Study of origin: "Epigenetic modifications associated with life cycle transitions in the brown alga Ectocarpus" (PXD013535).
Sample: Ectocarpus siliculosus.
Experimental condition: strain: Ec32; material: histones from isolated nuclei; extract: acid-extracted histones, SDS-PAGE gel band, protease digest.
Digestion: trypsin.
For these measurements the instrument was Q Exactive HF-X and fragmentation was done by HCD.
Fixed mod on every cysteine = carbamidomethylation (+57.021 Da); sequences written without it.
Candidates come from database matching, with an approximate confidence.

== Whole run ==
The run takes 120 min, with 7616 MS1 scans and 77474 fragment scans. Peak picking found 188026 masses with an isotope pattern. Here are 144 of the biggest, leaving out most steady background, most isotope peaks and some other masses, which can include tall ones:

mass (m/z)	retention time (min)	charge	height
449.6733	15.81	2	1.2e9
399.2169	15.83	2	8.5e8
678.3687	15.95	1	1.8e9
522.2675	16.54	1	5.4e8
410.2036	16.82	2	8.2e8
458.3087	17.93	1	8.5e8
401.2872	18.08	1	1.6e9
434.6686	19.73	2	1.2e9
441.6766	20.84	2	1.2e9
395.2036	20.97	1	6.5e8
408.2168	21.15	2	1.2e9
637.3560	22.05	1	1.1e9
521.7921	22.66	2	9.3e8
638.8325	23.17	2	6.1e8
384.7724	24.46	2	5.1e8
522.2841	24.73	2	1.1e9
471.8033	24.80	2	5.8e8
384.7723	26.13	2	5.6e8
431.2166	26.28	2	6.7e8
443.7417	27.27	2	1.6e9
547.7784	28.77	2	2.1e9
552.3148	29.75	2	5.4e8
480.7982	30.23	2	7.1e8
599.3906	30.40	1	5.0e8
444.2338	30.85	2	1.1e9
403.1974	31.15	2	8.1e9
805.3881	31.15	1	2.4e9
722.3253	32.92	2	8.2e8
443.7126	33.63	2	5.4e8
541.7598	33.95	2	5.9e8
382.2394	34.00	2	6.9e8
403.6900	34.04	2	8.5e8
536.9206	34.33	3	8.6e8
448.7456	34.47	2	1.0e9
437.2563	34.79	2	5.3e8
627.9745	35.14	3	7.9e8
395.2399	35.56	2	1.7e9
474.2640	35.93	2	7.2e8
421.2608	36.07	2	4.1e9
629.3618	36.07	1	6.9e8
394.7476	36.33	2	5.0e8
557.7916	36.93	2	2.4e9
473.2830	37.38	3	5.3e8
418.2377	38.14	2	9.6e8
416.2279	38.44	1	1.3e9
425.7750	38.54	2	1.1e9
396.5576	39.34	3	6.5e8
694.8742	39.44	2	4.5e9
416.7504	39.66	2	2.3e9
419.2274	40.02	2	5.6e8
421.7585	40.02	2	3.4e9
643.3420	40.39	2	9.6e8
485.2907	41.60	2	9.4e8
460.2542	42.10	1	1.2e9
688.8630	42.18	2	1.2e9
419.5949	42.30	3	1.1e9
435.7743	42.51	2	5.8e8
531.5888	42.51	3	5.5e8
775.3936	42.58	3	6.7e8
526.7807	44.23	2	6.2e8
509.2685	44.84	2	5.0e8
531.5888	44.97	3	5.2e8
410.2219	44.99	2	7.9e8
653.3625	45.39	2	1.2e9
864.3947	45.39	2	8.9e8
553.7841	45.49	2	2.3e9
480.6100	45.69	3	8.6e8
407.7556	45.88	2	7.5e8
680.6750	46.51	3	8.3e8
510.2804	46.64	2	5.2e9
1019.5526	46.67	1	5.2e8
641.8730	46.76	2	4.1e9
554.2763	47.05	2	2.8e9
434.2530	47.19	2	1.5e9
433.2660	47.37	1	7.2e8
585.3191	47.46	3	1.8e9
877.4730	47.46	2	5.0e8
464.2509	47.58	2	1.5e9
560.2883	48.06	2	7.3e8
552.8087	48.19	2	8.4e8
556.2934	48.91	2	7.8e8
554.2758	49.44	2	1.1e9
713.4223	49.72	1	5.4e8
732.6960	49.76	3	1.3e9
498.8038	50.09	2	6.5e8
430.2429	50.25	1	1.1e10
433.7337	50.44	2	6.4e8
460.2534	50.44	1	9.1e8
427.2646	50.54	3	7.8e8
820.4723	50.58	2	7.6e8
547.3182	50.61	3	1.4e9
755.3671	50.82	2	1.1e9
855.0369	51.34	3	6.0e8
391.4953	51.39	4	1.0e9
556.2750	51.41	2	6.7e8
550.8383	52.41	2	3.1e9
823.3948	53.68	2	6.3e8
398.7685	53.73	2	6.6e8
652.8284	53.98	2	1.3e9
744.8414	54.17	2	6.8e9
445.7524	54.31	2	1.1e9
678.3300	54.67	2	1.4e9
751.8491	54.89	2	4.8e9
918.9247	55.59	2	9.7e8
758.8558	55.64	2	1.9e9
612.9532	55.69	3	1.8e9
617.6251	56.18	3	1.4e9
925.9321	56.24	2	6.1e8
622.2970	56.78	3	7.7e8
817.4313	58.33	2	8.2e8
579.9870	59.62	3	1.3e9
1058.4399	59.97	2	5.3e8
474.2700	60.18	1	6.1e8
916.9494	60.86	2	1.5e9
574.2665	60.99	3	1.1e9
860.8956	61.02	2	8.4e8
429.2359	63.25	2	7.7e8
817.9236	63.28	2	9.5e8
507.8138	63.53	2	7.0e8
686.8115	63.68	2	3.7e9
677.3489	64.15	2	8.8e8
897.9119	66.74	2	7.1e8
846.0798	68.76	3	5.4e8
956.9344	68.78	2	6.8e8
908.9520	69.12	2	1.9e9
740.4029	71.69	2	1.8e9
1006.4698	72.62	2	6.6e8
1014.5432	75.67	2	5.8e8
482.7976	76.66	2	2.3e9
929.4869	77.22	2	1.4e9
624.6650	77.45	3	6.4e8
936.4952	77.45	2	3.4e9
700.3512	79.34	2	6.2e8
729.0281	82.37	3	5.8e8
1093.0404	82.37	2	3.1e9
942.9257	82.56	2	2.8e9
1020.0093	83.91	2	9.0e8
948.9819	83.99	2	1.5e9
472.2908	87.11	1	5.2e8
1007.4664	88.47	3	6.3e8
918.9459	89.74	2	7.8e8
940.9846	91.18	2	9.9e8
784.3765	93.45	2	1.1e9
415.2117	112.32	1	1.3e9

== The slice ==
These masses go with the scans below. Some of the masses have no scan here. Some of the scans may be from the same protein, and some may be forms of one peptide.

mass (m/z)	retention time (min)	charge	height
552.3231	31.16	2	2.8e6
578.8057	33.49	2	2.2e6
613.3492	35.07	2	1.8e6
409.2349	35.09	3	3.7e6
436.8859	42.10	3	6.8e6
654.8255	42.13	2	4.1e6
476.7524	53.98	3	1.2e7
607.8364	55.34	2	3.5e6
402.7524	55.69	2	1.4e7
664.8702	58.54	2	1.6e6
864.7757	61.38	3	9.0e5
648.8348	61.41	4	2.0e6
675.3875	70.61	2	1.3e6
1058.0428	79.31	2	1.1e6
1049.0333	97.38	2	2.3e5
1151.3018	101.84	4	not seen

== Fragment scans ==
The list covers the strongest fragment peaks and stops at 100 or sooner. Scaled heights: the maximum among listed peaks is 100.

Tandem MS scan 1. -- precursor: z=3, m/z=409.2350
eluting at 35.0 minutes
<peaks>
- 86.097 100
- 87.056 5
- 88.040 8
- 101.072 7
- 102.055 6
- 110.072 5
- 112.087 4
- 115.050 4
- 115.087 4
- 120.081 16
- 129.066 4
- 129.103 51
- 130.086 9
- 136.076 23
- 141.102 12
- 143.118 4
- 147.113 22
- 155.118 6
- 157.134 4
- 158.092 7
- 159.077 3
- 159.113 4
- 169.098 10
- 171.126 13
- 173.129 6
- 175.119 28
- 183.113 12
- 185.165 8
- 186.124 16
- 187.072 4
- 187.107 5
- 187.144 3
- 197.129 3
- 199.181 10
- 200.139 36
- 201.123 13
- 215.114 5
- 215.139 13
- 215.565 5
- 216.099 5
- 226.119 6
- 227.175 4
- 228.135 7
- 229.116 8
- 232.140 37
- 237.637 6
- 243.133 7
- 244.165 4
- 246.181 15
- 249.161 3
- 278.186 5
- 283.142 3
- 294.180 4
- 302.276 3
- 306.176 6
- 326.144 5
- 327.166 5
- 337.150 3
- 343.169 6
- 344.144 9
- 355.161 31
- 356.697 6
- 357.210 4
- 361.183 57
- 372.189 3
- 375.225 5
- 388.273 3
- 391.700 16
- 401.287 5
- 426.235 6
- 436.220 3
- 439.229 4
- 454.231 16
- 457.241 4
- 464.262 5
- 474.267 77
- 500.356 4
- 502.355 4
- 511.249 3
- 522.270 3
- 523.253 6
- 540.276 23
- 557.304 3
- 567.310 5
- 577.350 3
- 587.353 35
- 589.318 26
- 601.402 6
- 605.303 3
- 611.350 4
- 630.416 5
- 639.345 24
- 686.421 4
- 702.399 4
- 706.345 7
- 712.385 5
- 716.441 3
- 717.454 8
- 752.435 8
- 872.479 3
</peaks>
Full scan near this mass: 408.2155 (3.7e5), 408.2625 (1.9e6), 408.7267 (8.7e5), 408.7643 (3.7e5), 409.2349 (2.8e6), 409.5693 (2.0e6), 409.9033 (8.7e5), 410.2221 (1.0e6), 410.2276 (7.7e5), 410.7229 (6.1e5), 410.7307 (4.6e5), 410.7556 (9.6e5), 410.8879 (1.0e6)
Best match: GKPAGEVLLEGR (99%)
Fragment annotation: {"L/I immonium": 86.097, "internal-AG-CO": 101.072, "E immonium": 102.055, "R-NH3 immonium": 112.087, "internal-AG": 129.066, "y1-NH3+": 158.092, "internal-GE-CO": 159.077, "b2-NH3+": 169.098, "y1+": 175.119, "b2+": 186.124, "internal-GE": 187.072, "internal-LL-CO": 199.181, "internal-EV-CO": 201.123, "y2-NH3+": 215.114, "internal-LE-CO": 215.139, "internal-PAG": 226.119, "internal-LL": 227.175, "internal-EV": 229.116, "y2+": 232.140, "y4++": 237.637, "internal-LE": 243.133, "y5++": 294.180, "y3-H2O+": 343.169, "internal-PAGE": 355.161, "y3+": 361.183, "internal-PAGEV": 454.231, "y4-NH3+": 457.241, "y4+": 474.267, "b6-H2O+": 522.270, "b6-NH3+": 523.253, "b6+": 540.276, "internal-PAGEVL": 567.310, "y5+": 587.353, "a7+": 611.350, "b7+": 639.345, "y6+": 686.421, "b8+": 752.435, "y8+": 872.479}

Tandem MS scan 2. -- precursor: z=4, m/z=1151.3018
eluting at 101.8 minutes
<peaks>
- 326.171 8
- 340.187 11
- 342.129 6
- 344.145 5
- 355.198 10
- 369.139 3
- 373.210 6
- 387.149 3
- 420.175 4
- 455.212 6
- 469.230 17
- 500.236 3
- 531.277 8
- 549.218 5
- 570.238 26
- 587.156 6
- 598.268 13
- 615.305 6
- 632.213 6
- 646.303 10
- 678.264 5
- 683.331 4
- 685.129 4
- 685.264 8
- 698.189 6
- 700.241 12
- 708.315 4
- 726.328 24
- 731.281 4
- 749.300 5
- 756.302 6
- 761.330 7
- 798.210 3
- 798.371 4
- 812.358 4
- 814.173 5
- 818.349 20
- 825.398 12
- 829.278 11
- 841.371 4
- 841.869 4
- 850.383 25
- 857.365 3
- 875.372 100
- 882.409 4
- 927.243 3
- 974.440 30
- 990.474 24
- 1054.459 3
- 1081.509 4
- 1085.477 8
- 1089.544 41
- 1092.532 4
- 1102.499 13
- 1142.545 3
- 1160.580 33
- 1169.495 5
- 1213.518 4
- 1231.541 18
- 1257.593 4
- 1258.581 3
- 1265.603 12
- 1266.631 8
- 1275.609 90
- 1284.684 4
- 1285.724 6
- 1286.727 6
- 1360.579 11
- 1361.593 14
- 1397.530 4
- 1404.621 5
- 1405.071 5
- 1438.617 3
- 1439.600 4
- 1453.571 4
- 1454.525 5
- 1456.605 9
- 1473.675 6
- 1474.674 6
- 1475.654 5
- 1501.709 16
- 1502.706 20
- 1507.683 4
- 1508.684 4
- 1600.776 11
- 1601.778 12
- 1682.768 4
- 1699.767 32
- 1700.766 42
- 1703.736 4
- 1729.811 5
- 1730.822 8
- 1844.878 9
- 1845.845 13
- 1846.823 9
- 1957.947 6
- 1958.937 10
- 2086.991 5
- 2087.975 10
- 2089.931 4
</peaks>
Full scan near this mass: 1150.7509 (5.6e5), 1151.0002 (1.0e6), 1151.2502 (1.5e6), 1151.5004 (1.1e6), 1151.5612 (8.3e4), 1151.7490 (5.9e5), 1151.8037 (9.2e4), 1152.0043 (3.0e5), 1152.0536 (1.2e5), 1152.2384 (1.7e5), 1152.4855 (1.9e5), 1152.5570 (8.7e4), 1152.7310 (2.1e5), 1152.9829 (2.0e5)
Best match: no peptide assigned

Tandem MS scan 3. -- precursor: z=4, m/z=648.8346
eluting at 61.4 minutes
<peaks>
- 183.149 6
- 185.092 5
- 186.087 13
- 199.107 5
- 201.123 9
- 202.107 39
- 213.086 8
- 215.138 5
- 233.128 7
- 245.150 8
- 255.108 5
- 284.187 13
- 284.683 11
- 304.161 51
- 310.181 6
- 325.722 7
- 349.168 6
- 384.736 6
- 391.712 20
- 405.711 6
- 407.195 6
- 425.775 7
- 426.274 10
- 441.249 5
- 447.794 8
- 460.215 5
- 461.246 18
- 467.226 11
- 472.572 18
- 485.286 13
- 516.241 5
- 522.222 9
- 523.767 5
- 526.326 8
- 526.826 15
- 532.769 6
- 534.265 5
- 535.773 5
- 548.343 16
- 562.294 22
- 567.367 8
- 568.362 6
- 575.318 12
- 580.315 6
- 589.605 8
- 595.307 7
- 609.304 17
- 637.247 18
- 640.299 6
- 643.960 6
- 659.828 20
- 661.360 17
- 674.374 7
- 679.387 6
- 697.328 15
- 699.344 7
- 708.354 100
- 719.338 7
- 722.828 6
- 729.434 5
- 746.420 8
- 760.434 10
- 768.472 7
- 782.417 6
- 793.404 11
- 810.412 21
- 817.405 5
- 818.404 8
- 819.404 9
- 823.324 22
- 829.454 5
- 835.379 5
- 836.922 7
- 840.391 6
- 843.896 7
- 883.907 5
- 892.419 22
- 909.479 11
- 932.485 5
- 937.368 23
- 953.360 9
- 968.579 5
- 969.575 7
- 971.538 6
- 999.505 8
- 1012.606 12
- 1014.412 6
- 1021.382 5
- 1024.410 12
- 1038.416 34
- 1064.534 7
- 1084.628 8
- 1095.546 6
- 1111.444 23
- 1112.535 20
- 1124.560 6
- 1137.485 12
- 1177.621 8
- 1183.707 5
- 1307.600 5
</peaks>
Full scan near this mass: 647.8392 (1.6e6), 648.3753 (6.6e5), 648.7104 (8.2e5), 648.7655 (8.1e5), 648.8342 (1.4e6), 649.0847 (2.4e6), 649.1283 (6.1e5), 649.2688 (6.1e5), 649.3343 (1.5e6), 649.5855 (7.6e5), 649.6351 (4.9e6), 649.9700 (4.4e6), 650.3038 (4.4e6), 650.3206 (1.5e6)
Best match: [Acetyl]-TSVHKPDLSGLPTFNVAGGRPDER (99%)
Fragment annotation: {"internal-AGG": 186.087, "b2-H2O+": 213.086, "y2+": 304.161, "internal-PTFN": 460.215, "b4+": 467.226, "y13+++": 472.572, "y4+": 516.241, "b10-H2O++": 523.767, "b10++": 532.769, "y10++": 535.773, "y11++": 609.304, "y12++": 659.828, "y13-H2O++": 699.344, "y13++": 708.354, "y15++": 793.404, "b15-NH3++": 810.412, "y16++": 836.922, "y8-NH3+": 840.391, "b18++": 932.485, "y19++": 999.505, "b10+": 1064.534, "b11+": 1177.621}

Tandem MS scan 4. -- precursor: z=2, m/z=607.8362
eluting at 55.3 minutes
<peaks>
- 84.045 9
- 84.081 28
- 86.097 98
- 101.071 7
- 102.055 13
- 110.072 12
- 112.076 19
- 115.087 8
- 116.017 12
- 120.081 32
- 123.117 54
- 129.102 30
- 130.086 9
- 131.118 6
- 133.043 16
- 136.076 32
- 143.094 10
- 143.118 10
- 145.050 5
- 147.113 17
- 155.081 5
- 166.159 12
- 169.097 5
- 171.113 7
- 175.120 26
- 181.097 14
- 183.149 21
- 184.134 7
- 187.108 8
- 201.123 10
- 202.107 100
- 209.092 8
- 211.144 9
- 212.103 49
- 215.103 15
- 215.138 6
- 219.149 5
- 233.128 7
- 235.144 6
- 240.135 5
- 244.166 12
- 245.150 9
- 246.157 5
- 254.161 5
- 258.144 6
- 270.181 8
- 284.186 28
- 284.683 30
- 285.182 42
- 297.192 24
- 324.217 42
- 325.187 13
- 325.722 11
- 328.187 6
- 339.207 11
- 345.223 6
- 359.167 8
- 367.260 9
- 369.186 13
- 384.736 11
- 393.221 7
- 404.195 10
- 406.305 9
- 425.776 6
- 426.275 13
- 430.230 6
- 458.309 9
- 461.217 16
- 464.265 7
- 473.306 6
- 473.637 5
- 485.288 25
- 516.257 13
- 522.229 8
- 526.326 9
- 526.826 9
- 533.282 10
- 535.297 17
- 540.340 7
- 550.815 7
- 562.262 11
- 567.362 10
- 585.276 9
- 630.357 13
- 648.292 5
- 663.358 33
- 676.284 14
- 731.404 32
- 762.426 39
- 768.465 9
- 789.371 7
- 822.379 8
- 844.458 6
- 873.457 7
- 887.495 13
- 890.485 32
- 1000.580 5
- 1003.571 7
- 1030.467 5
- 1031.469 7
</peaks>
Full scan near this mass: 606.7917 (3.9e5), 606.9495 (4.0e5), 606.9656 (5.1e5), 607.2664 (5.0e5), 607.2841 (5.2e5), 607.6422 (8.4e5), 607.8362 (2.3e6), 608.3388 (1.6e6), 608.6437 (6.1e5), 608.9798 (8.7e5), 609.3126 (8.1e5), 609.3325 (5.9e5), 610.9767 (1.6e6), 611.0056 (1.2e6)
Best match: GGPLQVQAAFAR (99%)
Fragment annotation: {"Q-NH3 immonium": 84.045, "L/I immonium": 86.097, "Q immonium": 101.071, "F immonium": 120.081, "y1+": 175.120, "b3+": 212.103, "y2+": 246.157, "a4+": 297.192, "b4+": 325.187, "y3+": 393.221, "y4+": 464.265, "y5+": 535.297, "y10++": 550.815, "y6+": 663.358, "y7+": 762.426, "y8-NH3+": 873.457, "y8+": 890.485, "y9+": 1003.571}

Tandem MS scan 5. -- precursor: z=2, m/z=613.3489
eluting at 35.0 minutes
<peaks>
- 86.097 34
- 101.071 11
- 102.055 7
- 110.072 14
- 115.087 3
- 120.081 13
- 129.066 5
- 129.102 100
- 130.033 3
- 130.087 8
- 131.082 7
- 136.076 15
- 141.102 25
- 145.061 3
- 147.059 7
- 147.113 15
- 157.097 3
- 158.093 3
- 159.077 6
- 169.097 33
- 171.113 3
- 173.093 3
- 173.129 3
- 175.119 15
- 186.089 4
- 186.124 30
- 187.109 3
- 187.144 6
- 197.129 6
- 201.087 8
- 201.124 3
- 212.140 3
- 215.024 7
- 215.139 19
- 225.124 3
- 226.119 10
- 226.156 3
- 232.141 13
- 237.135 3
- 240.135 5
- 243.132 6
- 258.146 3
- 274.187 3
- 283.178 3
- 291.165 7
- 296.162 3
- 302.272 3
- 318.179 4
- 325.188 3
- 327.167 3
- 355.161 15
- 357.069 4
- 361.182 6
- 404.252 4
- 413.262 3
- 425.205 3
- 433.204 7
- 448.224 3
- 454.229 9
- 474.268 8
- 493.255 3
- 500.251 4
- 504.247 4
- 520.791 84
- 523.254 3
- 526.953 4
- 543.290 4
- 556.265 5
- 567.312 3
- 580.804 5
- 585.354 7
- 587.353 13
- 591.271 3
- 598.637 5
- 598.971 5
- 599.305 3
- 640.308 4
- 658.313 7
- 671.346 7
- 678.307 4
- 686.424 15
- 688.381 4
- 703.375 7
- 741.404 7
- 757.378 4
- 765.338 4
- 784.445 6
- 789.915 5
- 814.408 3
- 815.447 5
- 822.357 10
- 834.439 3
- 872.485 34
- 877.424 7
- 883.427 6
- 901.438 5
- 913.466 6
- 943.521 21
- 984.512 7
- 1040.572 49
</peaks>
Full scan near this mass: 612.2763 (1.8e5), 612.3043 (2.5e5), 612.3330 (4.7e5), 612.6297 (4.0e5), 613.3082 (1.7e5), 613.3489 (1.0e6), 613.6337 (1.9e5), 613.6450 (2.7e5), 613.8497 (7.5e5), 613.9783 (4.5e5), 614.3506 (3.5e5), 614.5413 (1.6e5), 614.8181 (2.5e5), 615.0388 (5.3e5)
Same neutral mass as scan 1, in a different charge state and at about the same time. The peaks in common include that scan's b2+, y1+, y2+, y3+, y4+, y5+, y6+ and y8+.
Best match: GKPAGEVLLEGR (99%)
Fragment annotation: {"L/I immonium": 86.097, "E immonium": 102.055, "y1-NH3+": 158.093, "b2-NH3+": 169.097, "y1+": 175.119, "b2+": 186.124, "internal-PAG": 226.119, "y2+": 232.141, "b3+": 283.178, "internal-PAGE": 355.161, "y3+": 361.182, "internal-PAGEV": 454.229, "y4+": 474.268, "y10++": 520.791, "b6-NH3+": 523.254, "internal-PAGEVL": 567.312, "y5+": 587.353, "y6+": 686.424, "y8+": 872.485, "y9+": 943.521, "y10+": 1040.572}

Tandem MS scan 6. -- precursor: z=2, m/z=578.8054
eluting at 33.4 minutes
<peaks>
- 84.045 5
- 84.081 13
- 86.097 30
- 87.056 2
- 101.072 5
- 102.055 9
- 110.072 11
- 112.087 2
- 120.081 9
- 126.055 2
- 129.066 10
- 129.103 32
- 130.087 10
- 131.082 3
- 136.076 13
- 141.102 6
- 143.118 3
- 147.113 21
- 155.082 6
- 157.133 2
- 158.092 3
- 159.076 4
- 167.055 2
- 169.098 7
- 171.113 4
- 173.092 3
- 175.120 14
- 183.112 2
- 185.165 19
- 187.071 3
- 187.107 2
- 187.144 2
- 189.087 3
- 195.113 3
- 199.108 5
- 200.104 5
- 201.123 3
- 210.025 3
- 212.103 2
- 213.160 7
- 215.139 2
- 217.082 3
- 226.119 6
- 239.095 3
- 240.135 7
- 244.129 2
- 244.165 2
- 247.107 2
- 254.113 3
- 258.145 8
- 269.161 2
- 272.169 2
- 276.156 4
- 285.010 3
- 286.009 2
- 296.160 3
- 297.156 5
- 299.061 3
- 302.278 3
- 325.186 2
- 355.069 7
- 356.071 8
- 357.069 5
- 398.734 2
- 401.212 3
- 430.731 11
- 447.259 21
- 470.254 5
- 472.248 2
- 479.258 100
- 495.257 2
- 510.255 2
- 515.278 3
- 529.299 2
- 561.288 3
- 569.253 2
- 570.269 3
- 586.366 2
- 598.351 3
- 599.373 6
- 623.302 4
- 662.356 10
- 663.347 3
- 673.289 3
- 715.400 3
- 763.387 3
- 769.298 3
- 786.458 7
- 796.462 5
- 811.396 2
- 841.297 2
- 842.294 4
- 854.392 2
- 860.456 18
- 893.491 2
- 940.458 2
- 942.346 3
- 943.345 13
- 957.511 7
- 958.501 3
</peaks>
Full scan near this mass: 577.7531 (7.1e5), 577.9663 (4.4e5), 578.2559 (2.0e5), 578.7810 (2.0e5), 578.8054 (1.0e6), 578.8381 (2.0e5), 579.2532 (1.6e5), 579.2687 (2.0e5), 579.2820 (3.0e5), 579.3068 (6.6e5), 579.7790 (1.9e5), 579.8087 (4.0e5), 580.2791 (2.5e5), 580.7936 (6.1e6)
Best match: AGAPPTPAM[Oxidation]SLK (99%)
Fragment annotation: {"K-NH3 immonium": 84.081, "L/I immonium": 86.097, "a2+": 101.072, "b2+": 129.066, "y1-H2O+": 129.103, "y1-NH3+": 130.087, "y1+": 147.113, "b3+": 200.104, "internal-GAP": 226.119, "a4+": 269.161, "internal-PPT": 296.160, "b4+": 297.156, "y8-CH4SO++": 398.734, "y8++": 430.731, "y9-CH4SO++": 447.259, "y9-H2O++": 470.254, "y9++": 479.258, "b6+": 495.257, "y6+": 662.356, "b8+": 663.347, "y8-CH4SO+": 796.462, "y8+": 860.456, "y9+": 957.511}

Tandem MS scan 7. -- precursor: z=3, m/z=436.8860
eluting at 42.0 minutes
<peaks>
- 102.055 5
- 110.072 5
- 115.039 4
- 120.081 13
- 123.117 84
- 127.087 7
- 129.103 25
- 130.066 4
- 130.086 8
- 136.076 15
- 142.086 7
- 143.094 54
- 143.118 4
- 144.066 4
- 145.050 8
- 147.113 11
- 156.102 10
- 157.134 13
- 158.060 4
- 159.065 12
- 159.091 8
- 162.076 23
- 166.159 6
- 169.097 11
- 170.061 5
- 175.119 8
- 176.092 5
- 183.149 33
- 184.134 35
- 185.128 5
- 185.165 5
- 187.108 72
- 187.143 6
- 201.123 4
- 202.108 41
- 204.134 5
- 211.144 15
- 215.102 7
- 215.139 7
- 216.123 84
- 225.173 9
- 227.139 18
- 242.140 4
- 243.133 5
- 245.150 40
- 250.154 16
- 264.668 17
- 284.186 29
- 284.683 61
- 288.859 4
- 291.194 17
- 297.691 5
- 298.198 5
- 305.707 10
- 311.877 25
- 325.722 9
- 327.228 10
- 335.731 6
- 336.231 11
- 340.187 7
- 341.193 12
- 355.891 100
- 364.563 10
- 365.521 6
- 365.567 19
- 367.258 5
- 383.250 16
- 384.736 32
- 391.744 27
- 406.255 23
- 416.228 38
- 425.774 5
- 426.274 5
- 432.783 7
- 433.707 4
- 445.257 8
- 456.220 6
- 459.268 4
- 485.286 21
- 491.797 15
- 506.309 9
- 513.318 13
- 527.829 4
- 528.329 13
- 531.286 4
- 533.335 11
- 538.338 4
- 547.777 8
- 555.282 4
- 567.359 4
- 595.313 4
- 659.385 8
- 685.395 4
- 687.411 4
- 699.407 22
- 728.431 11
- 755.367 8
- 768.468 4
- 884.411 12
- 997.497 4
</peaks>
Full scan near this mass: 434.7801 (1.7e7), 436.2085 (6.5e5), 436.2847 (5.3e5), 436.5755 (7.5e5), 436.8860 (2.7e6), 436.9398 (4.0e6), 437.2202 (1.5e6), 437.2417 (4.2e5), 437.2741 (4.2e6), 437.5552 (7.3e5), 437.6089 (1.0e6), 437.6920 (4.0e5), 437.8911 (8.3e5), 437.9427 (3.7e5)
Best match: DVPLEAEVDHGK (90%)
Fragment annotation: {"E immonium": 102.055, "H immonium": 110.072, "y1-H2O+": 129.103, "y1-NH3+": 130.086, "y1+": 147.113, "a2+": 187.108, "y2+": 204.134, "b2+": 215.102, "y3+": 341.193, "y10+++": 365.521, "y8-H2O++": 433.707, "y4+": 456.220, "y10++": 547.777, "y7+": 755.367, "y8+": 884.411, "y9+": 997.497}

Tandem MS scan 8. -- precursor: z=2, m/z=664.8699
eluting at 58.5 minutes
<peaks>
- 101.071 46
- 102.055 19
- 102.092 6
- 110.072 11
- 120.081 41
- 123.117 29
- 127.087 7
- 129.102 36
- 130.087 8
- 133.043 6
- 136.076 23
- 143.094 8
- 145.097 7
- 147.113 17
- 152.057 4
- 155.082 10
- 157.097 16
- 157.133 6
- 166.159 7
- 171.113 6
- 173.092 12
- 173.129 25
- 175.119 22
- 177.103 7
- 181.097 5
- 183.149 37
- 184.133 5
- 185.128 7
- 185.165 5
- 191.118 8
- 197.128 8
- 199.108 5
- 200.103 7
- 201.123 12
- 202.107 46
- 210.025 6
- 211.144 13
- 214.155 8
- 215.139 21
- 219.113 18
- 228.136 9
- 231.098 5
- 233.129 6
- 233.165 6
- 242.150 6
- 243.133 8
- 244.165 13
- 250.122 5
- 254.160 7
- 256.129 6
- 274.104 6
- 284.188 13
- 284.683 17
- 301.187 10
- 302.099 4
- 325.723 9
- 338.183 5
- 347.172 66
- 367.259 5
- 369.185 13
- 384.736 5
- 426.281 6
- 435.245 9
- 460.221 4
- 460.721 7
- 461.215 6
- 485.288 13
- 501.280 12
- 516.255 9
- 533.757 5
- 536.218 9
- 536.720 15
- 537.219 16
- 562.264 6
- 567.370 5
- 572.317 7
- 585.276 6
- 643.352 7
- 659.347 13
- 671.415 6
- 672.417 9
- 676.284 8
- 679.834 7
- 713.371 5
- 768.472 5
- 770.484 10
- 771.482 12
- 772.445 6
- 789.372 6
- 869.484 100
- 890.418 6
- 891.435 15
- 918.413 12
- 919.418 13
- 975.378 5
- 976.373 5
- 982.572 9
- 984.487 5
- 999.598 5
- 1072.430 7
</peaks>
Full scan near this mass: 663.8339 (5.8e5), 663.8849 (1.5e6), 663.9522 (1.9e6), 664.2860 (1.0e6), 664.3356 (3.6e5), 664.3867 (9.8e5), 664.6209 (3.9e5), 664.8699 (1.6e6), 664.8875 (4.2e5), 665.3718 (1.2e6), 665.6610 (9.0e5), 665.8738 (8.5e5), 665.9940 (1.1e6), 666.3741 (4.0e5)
Best match: FAQLPLSAPTQR (99%)
Fragment annotation: {"Q immonium": 101.071, "F immonium": 120.081, "y1+": 175.119, "a2+": 191.118, "b2+": 219.113, "internal-SAP": 256.129, "b3+": 347.172, "y8++": 435.245, "y4+": 501.280, "y5+": 572.317, "y6+": 659.347, "y8+": 869.484, "y9+": 982.572}

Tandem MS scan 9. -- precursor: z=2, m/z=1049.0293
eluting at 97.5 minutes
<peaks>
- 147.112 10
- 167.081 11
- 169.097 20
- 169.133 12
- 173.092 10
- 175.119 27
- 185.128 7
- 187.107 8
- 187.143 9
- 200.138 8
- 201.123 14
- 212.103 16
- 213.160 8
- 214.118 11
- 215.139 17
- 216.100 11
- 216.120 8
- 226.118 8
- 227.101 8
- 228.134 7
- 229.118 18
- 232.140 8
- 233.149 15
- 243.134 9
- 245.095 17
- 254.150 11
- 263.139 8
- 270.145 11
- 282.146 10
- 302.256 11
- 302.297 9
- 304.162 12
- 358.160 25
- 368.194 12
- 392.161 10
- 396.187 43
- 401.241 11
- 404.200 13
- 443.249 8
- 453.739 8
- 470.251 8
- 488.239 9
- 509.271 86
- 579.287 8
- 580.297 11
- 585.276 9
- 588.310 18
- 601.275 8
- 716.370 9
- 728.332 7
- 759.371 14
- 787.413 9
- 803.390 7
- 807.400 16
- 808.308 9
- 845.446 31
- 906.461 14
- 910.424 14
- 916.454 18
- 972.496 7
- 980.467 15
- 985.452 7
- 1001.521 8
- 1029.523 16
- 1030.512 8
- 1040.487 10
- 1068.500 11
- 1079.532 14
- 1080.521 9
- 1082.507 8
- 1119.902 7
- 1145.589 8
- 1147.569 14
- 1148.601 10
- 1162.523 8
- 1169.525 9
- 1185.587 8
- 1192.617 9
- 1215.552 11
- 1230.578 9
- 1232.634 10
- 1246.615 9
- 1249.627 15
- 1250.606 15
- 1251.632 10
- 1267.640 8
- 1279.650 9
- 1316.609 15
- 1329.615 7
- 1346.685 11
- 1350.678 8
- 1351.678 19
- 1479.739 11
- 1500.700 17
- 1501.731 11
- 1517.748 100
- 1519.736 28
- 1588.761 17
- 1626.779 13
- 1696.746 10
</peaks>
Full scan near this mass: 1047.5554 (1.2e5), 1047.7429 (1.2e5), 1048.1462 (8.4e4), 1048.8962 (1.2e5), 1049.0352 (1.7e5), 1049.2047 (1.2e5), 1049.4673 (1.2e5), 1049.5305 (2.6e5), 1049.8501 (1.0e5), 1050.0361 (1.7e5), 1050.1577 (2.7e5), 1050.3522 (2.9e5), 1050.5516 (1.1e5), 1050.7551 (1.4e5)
Best match: [Gln->pyro-Glu]-QAVNLAPNNYIEAQNWLR (99%)
Fragment annotation: {"y1+": 175.119, "a3+": 254.150, "b3+": 282.146, "a4+": 368.194, "b4+": 396.187, "b5+": 509.271, "b6+": 580.297, "y4+": 588.310, "y5+": 716.370, "y12++": 759.371, "y6+": 787.413, "y7+": 916.454, "y8+": 1029.523, "b10+": 1068.500, "y9+": 1192.617, "y12-NH3+": 1500.700, "y12+": 1517.748, "y13+": 1588.761}

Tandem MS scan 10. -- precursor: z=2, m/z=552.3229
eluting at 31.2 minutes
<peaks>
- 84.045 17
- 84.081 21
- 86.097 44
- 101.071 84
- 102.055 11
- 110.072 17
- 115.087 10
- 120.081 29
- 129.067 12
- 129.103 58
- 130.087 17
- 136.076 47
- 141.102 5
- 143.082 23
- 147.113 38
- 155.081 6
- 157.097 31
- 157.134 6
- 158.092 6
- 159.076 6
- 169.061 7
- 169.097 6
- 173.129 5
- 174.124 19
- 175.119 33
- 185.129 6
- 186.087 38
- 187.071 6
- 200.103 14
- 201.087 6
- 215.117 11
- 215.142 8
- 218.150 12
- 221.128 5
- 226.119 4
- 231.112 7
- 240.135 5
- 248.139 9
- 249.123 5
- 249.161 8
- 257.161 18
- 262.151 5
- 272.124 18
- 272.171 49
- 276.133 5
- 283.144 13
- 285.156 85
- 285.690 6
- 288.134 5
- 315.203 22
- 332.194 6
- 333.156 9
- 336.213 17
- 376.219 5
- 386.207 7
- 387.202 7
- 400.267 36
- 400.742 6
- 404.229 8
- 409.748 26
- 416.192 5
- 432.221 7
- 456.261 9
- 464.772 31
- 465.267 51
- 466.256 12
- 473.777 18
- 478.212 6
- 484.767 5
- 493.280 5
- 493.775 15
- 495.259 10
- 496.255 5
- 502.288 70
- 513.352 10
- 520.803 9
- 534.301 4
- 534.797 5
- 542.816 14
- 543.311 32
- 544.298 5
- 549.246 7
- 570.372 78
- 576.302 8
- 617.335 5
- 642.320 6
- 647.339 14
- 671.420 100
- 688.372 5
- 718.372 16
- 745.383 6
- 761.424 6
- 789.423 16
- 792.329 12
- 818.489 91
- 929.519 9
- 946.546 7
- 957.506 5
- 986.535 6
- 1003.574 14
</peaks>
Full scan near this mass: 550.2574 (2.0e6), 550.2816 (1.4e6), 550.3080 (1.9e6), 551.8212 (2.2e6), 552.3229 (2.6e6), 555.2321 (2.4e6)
Best match: unassigned
A peptide near this m/z would explain some peaks: AAELAAAEASAK, 2+, precursor 551.79. Ions: b2+ 143.082, y1+ 147.113, y2+ 218.150, b3+ 272.124, y4+ 376.219, y6+ 576.302, y7+ 647.339, y8+ 718.372

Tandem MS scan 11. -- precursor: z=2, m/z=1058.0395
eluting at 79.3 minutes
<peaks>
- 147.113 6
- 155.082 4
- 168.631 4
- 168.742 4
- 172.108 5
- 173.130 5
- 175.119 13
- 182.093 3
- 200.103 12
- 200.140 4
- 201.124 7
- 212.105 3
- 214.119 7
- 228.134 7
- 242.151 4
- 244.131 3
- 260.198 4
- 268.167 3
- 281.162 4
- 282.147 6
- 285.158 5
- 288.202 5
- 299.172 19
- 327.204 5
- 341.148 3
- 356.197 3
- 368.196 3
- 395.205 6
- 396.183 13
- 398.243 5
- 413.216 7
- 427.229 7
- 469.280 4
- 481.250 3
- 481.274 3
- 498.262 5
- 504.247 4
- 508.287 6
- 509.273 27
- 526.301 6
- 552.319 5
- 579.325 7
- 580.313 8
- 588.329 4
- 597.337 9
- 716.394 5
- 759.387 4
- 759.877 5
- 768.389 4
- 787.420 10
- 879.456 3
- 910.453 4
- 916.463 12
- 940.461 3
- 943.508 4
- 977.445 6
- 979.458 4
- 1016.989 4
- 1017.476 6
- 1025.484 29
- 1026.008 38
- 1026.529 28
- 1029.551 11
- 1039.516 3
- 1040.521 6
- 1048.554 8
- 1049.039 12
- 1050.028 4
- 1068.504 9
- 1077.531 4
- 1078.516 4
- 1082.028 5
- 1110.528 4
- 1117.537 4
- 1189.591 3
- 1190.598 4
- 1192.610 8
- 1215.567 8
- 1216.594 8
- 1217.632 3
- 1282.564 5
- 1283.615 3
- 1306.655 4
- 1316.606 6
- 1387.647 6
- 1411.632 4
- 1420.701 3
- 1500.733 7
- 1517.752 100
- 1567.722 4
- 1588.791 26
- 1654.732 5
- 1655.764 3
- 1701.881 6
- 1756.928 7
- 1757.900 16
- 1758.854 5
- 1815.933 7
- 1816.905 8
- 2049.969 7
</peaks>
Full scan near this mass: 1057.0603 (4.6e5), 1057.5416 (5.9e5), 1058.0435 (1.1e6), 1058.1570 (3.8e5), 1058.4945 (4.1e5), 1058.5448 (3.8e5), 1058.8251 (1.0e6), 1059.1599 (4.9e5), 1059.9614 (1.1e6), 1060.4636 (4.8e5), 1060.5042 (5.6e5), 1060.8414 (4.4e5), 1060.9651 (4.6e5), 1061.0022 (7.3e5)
Best match: QAVNLAPNNYIEAQNWLR with an M+1 precursor (99%)
Fragment annotation: {"a2+": 172.108, "y1+": 175.119, "b2-H2O+": 182.093, "b2+": 200.103, "internal-NL-CO": 200.140, "internal-PN": 212.105, "internal-VN": 214.119, "internal-NL": 228.134, "b3-H2O+": 281.162, "b3-NH3+": 282.147, "internal-AVN": 285.158, "y2+": 288.202, "b3+": 299.172, "internal-VNL": 327.204, "b4-H2O+": 395.205, "internal-AVNL": 398.243, "b4+": 413.216, "b5-H2O+": 508.287, "b5-NH3+": 509.273, "b5+": 526.301, "b6-H2O+": 579.325, "b6-NH3+": 580.313, "y4+": 588.329, "b6+": 597.337, "y5+": 716.394, "y12++": 759.387, "y6+": 787.420, "y7+": 916.463, "y8+": 1029.551, "precursor-NH3++": 1049.039, "b10-NH3+": 1068.504, "y9+": 1192.610, "y10+": 1306.655, "y11+": 1420.701, "y12-NH3+": 1500.733, "y12+": 1517.752, "y13+": 1588.791, "y14+": 1701.881, "y15+": 1815.933}

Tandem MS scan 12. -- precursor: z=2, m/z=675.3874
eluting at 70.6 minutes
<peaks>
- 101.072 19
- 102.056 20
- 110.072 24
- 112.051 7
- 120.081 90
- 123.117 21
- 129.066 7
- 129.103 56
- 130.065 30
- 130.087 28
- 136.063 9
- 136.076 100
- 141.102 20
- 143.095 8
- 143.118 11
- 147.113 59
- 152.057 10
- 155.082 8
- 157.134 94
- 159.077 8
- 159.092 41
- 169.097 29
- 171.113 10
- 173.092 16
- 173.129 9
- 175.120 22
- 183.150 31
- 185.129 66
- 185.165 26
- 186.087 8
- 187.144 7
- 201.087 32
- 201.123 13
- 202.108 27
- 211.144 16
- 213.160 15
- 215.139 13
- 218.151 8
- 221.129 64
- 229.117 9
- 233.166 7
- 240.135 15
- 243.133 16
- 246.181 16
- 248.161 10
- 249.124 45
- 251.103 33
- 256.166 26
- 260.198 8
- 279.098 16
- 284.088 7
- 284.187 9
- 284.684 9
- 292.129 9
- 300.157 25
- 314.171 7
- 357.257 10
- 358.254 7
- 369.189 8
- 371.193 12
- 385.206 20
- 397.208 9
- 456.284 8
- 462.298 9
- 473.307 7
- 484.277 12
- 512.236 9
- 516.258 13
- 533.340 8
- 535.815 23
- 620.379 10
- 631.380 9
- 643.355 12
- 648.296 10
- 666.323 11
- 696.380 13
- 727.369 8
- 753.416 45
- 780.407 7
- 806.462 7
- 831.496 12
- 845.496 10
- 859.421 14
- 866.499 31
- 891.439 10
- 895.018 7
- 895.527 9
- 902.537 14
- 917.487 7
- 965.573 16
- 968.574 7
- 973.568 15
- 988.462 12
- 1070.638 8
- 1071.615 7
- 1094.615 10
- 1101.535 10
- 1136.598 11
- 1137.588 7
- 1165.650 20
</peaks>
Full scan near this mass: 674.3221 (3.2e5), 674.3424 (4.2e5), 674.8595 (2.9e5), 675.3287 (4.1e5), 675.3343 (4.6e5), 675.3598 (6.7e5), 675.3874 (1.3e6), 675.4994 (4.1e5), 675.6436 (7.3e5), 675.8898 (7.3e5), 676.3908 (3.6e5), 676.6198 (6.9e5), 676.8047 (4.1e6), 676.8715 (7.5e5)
Best match: AIAEVLGYATLTK (99%)
Fragment annotation: {"E immonium": 102.056, "y1-H2O+": 129.103, "y1-NH3+": 130.087, "Y immonium": 136.076, "y1+": 147.113, "a2+": 157.134, "b2+": 185.129, "y2+": 248.161, "b3+": 256.166, "internal-GYA": 292.129, "internal-AEV": 300.157, "internal-IAE": 314.171, "b4+": 385.206, "a5+": 456.284, "y4+": 462.298, "b5+": 484.277, "y7+": 753.416, "y8+": 866.499, "y9+": 965.573, "y10+": 1094.615, "y11+": 1165.650}
Further peaks fit a co-eluting peptide: TFIEYAIDYSK, 2+, precursor 675.34. Ions: b2+ 249.124, y3+ 397.208, y4+ 512.236, y7+ 859.421, y8+ 988.462

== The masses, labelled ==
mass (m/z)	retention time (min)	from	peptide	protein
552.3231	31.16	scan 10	unknown	-
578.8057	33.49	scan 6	AGAPPTPAM[Oxidation]SLK	Uncharacterized protein (D7G0H2)
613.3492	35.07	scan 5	GKPAGEVLLEGR	Uncharacterized protein (D7G0H2)
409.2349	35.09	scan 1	GKPAGEVLLEGR	Uncharacterized protein (D7G0H2)
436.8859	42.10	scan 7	DVPLEAEVDHGK	Uncharacterized protein (D7G2G2)
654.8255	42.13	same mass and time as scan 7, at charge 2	DVPLEAEVDHGK	Uncharacterized protein (D7G2G2)
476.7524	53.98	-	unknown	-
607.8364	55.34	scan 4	GGPLQVQAAFAR	Uncharacterized protein (D7G2G2)
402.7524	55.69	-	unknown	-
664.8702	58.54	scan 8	FAQLPLSAPTQR	ATP-dependent RNA helicase (D8LUB6)
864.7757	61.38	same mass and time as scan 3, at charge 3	[Acetyl]-TSVHKPDLSGLPTFNVAGGRPDER	Uncharacterized protein (D7G2G2)
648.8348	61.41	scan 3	[Acetyl]-TSVHKPDLSGLPTFNVAGGRPDER	Uncharacterized protein (D7G2G2)
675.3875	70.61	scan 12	AIAEVLGYATLTK	ATP-dependent RNA helicase (D8LUB6)
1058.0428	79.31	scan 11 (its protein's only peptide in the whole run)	QAVNLAPNNYIEAQNWLR with an M+1 precursor	ycf3 (rests on one peptide)
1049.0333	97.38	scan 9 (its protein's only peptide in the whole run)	[Gln->pyro-Glu]-QAVNLAPNNYIEAQNWLR	ycf3 (rests on one peptide)
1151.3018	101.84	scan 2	unknown	-

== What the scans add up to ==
- Scans 1, 5 and 6: 2 peptides of Uncharacterized protein (Esi_0402_0011, D7G0H2). These scans cover residues 116-127 and 348-359 of its 490 residues.
- Scans 3, 4 and 7: 3 peptides of Uncharacterized protein (Esi_0474_0015, D7G2G2). These scans cover residues 2-25, 46-57 and 219-230 of its 268 residues.
- Scans 8 and 12: 2 peptides of ATP-dependent RNA helicase (Esi_0099_0079, D8LUB6). These scans cover residues 146-170 of its 610 residues.